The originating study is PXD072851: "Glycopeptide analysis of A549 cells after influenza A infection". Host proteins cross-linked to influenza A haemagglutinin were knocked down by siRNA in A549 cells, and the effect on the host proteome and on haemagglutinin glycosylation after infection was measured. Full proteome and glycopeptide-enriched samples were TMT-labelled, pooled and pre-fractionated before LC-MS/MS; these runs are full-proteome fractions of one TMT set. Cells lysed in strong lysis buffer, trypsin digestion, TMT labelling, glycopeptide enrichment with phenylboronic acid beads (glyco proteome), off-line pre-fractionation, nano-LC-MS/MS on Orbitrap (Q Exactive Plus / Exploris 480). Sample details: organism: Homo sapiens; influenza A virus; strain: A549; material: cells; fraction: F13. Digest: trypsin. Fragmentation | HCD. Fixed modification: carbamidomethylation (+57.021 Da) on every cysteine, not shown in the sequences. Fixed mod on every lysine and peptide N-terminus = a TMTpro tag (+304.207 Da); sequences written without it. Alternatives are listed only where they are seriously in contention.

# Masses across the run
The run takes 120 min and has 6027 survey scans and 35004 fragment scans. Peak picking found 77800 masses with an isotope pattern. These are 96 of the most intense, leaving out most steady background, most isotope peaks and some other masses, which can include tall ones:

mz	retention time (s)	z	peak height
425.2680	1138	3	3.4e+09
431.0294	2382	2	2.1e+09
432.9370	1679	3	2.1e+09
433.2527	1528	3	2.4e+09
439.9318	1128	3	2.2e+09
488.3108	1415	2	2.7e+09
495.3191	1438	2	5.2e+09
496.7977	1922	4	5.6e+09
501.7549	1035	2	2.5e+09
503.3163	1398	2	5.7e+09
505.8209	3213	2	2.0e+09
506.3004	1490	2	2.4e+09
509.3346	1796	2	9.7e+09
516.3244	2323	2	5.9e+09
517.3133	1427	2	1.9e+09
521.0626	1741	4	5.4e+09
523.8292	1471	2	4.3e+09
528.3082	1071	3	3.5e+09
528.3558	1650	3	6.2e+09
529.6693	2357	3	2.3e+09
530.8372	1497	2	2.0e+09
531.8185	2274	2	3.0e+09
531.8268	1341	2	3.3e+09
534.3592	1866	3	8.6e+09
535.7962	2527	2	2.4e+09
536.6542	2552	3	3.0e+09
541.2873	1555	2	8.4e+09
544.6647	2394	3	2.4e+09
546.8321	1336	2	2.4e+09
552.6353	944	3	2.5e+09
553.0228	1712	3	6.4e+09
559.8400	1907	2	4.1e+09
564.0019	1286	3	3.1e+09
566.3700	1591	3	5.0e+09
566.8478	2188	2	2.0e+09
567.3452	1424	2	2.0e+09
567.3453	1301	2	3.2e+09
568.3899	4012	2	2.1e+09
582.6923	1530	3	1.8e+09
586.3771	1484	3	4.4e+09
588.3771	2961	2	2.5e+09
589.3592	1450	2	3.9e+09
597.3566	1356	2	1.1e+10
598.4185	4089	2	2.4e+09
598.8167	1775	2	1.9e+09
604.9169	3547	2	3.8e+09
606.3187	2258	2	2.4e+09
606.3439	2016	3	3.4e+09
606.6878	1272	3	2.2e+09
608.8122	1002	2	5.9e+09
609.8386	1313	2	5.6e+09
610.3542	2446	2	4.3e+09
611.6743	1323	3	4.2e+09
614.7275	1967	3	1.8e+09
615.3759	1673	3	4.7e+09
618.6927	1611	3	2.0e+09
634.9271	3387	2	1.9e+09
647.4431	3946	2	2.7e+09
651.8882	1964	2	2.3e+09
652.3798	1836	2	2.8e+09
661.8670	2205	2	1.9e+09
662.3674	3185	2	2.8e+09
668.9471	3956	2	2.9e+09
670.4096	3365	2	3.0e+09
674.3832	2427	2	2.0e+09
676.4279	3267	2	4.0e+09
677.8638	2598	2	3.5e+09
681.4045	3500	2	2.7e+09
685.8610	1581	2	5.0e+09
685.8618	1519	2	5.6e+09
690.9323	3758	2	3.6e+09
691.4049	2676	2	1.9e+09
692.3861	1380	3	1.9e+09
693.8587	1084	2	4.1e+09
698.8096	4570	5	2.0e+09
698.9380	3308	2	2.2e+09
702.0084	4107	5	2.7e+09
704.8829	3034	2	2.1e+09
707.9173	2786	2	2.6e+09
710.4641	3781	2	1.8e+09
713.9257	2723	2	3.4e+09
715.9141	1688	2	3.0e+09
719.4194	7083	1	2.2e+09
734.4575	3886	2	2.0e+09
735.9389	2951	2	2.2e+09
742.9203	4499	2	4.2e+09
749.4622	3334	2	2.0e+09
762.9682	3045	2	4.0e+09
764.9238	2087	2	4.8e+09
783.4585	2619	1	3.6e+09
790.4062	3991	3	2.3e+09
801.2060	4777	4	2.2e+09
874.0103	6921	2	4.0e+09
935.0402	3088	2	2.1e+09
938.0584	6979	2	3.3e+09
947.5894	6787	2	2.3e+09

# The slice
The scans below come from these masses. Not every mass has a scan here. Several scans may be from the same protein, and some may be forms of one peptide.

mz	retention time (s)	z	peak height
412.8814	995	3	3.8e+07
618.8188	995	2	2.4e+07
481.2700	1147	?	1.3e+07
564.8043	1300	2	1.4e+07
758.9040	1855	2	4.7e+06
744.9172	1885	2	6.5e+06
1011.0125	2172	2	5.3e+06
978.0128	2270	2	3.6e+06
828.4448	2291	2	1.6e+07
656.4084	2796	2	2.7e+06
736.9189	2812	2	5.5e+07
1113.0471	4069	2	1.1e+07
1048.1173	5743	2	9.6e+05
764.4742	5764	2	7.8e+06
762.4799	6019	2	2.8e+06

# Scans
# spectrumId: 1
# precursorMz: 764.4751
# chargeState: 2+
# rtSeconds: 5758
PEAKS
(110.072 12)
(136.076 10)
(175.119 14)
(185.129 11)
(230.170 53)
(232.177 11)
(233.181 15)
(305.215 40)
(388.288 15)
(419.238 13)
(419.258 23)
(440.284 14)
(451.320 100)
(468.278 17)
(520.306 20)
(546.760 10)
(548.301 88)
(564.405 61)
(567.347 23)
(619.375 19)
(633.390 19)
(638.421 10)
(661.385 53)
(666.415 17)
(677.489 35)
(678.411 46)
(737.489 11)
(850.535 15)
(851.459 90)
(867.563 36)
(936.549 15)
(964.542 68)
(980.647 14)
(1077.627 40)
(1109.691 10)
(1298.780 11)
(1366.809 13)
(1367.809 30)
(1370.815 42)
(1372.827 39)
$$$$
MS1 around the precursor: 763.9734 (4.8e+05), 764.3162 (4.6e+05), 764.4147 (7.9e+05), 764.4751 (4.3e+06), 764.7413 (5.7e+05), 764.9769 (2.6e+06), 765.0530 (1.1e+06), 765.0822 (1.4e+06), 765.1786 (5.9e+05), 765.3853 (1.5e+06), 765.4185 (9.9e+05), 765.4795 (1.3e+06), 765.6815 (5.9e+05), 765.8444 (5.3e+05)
Interpreted peaks: 451.320 y1 +K, 564.405 y2 +L, 677.489 y3 +L, 867.563 y4 +W(kyn), 980.647 y5 +I, 1109.691 y6 +E, 419.258 b1 +N, 548.301 b2 +E, 661.385 b3 +I, 851.459 b4 +W(kyn), 964.542 b5 +L, 1077.627 b6 +L, 850.535 y4-NH3, 520.306 a2, 633.390 a3, 936.549 a5, 305.215 cleaved tag
Top candidate: NEIW(kyn)LLK
Reliability: highly likely

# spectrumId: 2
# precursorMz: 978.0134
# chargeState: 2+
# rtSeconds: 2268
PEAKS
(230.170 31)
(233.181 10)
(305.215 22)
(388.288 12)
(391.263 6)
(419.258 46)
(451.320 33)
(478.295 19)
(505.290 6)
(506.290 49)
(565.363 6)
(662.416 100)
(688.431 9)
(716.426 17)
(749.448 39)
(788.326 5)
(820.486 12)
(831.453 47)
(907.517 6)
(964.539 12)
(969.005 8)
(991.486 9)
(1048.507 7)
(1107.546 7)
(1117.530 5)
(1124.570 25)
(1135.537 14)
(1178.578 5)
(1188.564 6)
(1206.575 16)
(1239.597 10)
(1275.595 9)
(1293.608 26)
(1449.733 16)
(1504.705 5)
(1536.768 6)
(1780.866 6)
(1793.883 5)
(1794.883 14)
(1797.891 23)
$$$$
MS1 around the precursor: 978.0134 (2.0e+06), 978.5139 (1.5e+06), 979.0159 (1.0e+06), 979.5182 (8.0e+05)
Interpreted peaks: 451.320 y1 +K, 565.363 y2 +N, 662.416 y3 +P, 749.448 y4 +S, 820.486 y5 +A, 907.517 y6 +S, 964.539 y7 +G, 1124.570 y8 +C, 1239.597 y9 +D, 1449.733 y11 +PL, 1536.768 y12 +S, 419.258 b1 +N, 506.290 b2 +S, 716.426 b4 +PL, 831.453 b5 +D, 991.486 b6 +C, 1048.507 b7 +G, 1135.537 b8 +S, 1206.575 b9 +A, 1293.608 b10 +S, 1504.705 b12 +PN, 1107.546 y8-NH3, 1117.530 b8-H2O, 1188.564 b9-H2O, 1275.595 b10-H2O, 391.263 a1, 478.295 a2, 688.431 a4, 1178.578 a9, 969.005 precursor-H2O^2+, 305.215 cleaved tag
Top candidate: NSPLDCGSASPNK
Reliability: almost certain

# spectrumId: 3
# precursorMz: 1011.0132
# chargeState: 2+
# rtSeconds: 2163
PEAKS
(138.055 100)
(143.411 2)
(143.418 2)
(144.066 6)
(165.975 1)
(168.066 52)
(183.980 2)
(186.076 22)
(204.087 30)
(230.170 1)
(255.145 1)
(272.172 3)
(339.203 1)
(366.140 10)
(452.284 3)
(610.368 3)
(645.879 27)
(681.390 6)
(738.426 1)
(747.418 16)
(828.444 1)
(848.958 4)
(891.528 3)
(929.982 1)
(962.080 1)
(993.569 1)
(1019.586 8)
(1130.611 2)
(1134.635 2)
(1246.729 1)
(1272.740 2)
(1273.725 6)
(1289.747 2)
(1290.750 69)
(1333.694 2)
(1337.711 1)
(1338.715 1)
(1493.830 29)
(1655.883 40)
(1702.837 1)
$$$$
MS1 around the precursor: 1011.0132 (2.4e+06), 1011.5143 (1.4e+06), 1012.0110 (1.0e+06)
Interpreted peaks: 272.172 y2 +PR, 610.368 y5 +PLQ, 738.426 y6 +Q, 452.284 b1 +F, 681.390 b3 +TQ, 891.528 b5 +PL, 1019.586 b6 +Q, 255.145 y2-NH3, 138.055 HexNAc fragment, 144.066 HexNAc fragment, 168.066 HexNAc-2H2O, 186.076 HexNAc-H2O, 204.087 HexNAc, 366.140 HexHexNAc, 645.879 Y0^2+, 747.418 Y1^2+, 1290.750 Y0, 1493.830 Y1, 339.203 int. QPL
Top candidate: FT(O-HexNAc2Hex2)QPLQPR
Reliability: highly likely

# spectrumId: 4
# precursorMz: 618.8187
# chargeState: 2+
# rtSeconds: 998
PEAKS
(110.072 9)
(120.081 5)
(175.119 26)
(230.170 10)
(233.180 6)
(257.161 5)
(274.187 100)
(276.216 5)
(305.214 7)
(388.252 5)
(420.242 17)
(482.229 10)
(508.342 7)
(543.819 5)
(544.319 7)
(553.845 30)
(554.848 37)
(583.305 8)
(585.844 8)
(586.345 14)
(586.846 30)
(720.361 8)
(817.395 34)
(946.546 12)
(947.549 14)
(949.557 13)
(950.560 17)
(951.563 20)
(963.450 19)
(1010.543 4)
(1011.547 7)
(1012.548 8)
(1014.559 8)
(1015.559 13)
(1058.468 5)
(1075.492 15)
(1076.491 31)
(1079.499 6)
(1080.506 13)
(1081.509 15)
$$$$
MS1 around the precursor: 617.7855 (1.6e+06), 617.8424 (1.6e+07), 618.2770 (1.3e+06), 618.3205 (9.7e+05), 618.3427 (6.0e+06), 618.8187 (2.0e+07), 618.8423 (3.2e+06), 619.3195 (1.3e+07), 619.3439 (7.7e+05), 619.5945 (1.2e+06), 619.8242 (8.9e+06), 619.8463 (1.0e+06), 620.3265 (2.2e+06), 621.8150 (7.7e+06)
Interpreted peaks: 175.119 y1 +R, 274.187 y2 +V, 817.395 y6, 420.242 b1 +D, 583.305 b2 +Y, 720.361 b3 +H, 963.450 b5 +QD, 482.229 b5^2+, 257.161 y2-NH3, 110.072 imm. H, 305.214 cleaved tag
Top candidate: DYHQDVR
Reliability: almost certain

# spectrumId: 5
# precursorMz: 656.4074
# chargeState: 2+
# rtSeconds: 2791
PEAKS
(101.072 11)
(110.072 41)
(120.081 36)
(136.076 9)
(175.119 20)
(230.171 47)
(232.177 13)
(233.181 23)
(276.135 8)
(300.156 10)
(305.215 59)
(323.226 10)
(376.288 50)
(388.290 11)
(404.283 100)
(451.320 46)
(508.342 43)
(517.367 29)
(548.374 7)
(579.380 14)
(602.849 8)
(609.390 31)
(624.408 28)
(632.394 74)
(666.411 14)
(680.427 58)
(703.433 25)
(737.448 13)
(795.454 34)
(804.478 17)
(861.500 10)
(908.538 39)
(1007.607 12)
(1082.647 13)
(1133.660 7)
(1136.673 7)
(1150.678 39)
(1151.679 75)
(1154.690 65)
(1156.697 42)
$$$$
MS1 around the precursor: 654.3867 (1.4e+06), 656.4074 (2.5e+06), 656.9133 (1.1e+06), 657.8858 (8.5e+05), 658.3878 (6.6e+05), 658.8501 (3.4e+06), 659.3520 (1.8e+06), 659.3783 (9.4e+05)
Interpreted peaks: 451.320 y1 +K, 508.342 y2 +G, 609.390 y3 +T, 680.427 y4 +A, 795.454 y5 +D, 908.538 y6 +I, 404.283 b1 +V, 517.367 b2 +I, 632.394 b3 +D, 703.433 b4 +A, 804.478 b5 +T, 861.500 b6 +G, 376.288 a1, 300.156 int. IDA, 305.215 cleaved tag
Top candidate: VIDATGK
Reliability: highly likely

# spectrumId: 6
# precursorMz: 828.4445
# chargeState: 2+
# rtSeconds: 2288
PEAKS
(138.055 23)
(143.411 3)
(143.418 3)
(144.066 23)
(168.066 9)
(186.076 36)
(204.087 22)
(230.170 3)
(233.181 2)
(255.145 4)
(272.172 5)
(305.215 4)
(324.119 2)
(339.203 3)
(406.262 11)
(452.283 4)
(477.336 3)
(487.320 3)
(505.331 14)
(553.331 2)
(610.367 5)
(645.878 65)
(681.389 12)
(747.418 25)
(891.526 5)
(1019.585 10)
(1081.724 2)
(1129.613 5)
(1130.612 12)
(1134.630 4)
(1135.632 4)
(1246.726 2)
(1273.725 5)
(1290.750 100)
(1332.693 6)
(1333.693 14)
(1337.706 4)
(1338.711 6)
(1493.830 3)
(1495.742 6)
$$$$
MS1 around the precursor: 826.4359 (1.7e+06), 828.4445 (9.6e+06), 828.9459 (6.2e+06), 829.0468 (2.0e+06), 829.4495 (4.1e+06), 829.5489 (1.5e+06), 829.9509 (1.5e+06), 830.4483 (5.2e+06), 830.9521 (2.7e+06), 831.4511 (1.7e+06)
Interpreted peaks: 272.172 y2 +PR, 610.367 y5 +PLQ, 452.283 b1 +F, 553.331 b2 +T, 681.389 b3 +Q, 891.526 b5 +PL, 1019.585 b6 +Q, 255.145 y2-NH3, 138.055 HexNAc fragment, 144.066 HexNAc fragment, 168.066 HexNAc-2H2O, 186.076 HexNAc-H2O, 204.087 HexNAc, 645.878 Y0^2+, 747.418 Y1^2+, 1290.750 Y0, 1493.830 Y1, 339.203 int. QPL, 305.215 cleaved tag
Top candidate: FT(O-HexNAc1Hex1)QPLQPR
Reliability: highly likely

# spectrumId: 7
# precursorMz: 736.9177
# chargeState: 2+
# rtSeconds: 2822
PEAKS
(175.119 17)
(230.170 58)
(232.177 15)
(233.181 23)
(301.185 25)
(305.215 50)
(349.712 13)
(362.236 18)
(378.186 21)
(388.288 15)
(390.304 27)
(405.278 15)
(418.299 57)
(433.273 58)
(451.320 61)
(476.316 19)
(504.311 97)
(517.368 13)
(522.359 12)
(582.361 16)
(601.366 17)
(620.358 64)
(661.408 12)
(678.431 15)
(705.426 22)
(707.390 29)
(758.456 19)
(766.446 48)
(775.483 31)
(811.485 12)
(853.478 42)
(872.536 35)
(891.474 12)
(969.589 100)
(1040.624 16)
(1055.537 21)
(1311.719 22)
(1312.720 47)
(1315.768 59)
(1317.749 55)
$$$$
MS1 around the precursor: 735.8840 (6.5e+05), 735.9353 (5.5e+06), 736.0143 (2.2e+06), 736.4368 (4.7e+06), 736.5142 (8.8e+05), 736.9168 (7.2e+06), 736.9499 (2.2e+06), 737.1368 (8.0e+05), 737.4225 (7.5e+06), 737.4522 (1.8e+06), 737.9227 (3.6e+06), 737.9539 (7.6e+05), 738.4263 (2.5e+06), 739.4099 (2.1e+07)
Interpreted peaks: 451.320 y1 +K, 582.361 y2 +M, 766.446 y4 +PS, 853.478 y5 +S, 1055.537 y7 +SD, 418.299 b1 +L, 620.358 b3 +SD, 707.390 b4 +S, 891.474 b6 +PS, 390.304 a1, 305.215 cleaved tag
Top candidate: LSDSPSMK
Reliability: almost certain

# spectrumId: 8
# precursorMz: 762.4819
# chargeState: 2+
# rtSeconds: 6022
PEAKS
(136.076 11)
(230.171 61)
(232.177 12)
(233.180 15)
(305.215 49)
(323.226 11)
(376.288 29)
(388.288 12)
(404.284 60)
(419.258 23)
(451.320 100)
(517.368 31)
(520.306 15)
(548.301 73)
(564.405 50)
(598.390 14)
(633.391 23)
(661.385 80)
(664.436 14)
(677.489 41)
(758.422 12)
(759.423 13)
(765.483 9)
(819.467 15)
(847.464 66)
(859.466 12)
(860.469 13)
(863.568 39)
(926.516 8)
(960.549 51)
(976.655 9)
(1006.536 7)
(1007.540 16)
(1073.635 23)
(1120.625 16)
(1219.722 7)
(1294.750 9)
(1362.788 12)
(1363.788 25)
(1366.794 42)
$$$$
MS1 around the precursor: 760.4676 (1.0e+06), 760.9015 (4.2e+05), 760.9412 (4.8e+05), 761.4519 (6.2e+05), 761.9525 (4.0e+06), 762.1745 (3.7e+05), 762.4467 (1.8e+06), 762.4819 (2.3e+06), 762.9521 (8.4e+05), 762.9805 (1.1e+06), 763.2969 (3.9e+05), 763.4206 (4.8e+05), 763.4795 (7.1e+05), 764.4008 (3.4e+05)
Compared with scan 1, the neutral mass is about 3.99 Da lighter. The peaks in common include scan 1's b1, b2, b3, y1, y2 and y3. Shifted by that mass: scan 1's b4 to 847.464, b5 to 960.549, b6 to 1073.635, y4 to 863.568, y5 to 976.655.
Interpreted peaks: 451.320 y1 +K, 564.405 y2 +L, 677.489 y3 +L, 863.568 y4 +W, 976.655 y5 +I, 419.258 b1 +N, 548.301 b2 +E, 661.385 b3 +I, 847.464 b4 +W, 960.549 b5 +L, 1073.635 b6 +L, 520.306 a2, 633.391 a3, 819.467 a4, 305.215 cleaved tag
Top candidate: NEIWLLK
Reliability: highly likely
Apparently also in the isolation window: VLFTCFK, charge 2, m/z 761.95; its peaks: 517.368 b2, 598.390 y2, 664.436 b3, 758.422 y3, 765.483 b4, 859.466 y4, 1006.536 y5

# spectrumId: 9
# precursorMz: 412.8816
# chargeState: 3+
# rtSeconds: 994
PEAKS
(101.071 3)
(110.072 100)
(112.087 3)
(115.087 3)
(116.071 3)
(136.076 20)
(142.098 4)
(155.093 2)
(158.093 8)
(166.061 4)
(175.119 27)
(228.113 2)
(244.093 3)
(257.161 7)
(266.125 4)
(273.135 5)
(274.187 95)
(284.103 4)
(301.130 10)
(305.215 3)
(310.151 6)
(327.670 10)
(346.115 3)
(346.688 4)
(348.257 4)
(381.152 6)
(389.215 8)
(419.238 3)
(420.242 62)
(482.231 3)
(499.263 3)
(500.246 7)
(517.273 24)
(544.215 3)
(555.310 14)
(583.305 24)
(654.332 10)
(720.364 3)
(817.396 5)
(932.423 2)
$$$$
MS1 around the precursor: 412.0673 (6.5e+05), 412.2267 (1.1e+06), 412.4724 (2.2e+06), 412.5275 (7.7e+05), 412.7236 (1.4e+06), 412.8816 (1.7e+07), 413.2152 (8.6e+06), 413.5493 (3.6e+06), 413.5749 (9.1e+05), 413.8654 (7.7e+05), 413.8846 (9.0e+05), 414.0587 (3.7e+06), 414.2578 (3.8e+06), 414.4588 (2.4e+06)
The same neutral mass as scan 4, in a different charge state and at about the same time. Recurring here: that scan's b1, b2, b3, b5^2+, y1, y2 and y6.
Interpreted peaks: 175.119 y1 +R, 274.187 y2 +V, 389.215 y3 +D, 517.273 y4 +Q, 654.332 y5 +H, 327.670 y5^2+, 817.396 y6 +Y, 273.135 y6^3+, 420.242 b1 +D, 583.305 b2 +Y, 720.364 b3 +H, 482.231 b5^2+ +QD, 158.093 y1-NH3, 257.161 y2-NH3, 499.263 y4-H2O, 500.246 y4-NH3, 555.310 a2, 244.093 int. QD, 266.125 int. HQ, 301.130 int. YH, 381.152 int. HQD, 544.215 int. YHQD, 101.071 imm. Q, 110.072 imm. H, 112.087 imm. R-NH3, 136.076 imm. Y, 305.215 cleaved tag
Top candidate: DYHQDVR
Reliability: almost certain

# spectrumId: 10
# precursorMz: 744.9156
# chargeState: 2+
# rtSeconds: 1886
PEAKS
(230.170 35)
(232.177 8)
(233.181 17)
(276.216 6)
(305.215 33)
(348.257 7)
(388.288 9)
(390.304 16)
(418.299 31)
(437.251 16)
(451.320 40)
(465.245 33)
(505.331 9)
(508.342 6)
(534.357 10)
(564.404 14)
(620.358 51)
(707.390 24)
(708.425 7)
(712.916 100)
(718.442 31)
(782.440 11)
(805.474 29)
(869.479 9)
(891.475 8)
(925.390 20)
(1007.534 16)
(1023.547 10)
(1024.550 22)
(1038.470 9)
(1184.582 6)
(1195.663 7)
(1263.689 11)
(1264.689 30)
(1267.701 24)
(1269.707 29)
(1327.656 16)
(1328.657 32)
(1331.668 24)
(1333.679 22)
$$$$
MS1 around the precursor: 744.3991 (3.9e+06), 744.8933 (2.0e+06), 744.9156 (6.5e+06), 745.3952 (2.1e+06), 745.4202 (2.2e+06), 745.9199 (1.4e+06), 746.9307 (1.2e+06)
Compared with scan 7, this peptide measures about 16.00 Da heavier. Recurring here: that scan's b1, b3, b4, b6 and y1. Shifted by that mass: that scan's y4 to 782.440, y5 to 869.479.
Interpreted peaks: 451.320 y1 +K, 782.440 y4 +PSM(ox), 869.479 y5 +S, 418.299 b1 +L, 505.331 b2 +S, 620.358 b3 +D, 707.390 b4 +S, 891.475 b6 +PS, 534.357 y2-CH4SO, 718.442 y4-CH4SO, 805.474 y5-CH4SO, 1007.534 y7-CH4SO, 390.304 a1, 712.916 precursor-CH4SO^2+, 305.215 cleaved tag
Top candidate: LSDSPSM(ox)K
Reliability: almost certain

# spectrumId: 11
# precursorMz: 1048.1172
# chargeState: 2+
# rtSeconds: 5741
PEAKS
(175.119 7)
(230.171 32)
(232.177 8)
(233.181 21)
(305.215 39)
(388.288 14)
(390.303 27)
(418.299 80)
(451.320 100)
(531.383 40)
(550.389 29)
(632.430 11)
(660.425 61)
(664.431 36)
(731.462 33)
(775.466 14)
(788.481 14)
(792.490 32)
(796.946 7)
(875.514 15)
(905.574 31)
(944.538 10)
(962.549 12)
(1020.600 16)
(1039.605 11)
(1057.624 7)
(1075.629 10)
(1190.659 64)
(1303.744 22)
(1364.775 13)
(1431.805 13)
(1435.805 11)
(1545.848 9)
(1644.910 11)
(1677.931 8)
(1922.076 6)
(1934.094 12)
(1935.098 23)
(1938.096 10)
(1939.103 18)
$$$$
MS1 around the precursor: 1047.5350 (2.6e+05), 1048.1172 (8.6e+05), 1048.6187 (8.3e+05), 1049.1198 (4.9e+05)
Interpreted peaks: 451.320 y1 +K, 550.389 y2 +V, 664.431 y3 +N, 792.490 y4 +Q, 905.574 y5 +I, 1020.600 y6 +D, 1364.775 y10, 1435.805 y11 +A, 1677.931 y13 +LE, 418.299 b1 +L, 531.383 b2 +L, 660.425 b3 +E, 731.462 b4 +A, 788.481 b5 +G, 875.514 b6 +S, 962.549 b7 +S, 1075.629 b8 +L, 1190.659 b9 +D, 1303.744 b10 +I, 1431.805 b11 +Q, 1545.848 b12 +N, 1644.910 b13 +V, 775.466 y4-NH3, 944.538 b7-H2O, 1057.624 b8-H2O, 390.303 a1, 632.430 a3, 1039.605 precursor-NH3^2+, 305.215 cleaved tag
Top candidate: LLEAGSSLDIQNVK
Reliability: almost certain

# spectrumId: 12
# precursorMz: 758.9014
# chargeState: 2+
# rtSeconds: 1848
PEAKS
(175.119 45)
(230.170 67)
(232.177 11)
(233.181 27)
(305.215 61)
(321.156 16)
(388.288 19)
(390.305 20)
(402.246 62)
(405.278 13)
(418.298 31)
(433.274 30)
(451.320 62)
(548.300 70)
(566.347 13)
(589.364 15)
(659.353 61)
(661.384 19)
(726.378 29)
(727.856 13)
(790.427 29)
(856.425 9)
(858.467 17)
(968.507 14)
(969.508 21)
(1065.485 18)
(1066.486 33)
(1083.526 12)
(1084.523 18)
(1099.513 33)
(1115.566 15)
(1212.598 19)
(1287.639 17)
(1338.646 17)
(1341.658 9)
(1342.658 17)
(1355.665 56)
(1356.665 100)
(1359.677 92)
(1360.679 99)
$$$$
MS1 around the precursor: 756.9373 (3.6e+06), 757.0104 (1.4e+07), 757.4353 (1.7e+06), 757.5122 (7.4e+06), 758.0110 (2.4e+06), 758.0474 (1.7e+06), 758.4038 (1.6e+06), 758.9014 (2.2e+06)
Interpreted peaks: 451.320 y1 +K, 566.347 y2 +D, 726.378 y3 +C, 968.507 y5 +LE, 1083.526 y6 +D, 433.274 b1 +Q, 548.300 b2 +D, 661.384 b3 +L, 790.427 b4 +E, 1065.485 b6 +CD, 405.278 a1, 305.215 cleaved tag, 969.508 y5 iso1, 1066.486 b6 iso1, 1084.523 y6 iso1
Top candidate: QDLECDK at M+1
Reliability: highly likely

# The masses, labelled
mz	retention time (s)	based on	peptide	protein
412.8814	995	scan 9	DYHQDVR	DCBLD2
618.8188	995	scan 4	DYHQDVR	DCBLD2
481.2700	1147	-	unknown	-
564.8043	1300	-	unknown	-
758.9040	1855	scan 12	QDLECDK at M+1	-
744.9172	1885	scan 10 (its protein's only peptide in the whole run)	LSDSPSM(ox)K	POLDIP3 (rests on one peptide)
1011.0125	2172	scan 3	FT(O-HexNAc2Hex2)QPLQPR	DCBLD2
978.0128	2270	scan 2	NSPLDCGSASPNK	ANKRD17
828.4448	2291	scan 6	FT(O-HexNAc1Hex1)QPLQPR	DCBLD2
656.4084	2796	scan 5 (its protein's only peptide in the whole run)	VIDATGK	DPYSL5 (rests on one peptide)
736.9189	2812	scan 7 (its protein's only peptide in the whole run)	LSDSPSMK	POLDIP3 (rests on one peptide)
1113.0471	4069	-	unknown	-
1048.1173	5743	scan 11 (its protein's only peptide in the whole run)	LLEAGSSLDIQNVK	ZDHHC13 (rests on one peptide)
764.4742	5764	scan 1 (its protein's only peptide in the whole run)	NEIW(kyn)LLK	HEBP1 (rests on one peptide)
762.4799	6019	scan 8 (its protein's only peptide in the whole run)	NEIWLLK	HEBP1 (rests on one peptide)

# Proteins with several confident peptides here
- Scans 3, 4, 6 and 9: 2 peptides of Discoidin, CUB and LCCL domain-containing protein 2 (DCBLD2, Q96PD2). These scans cover residues 411-417 and 489-496 of its 775 residues.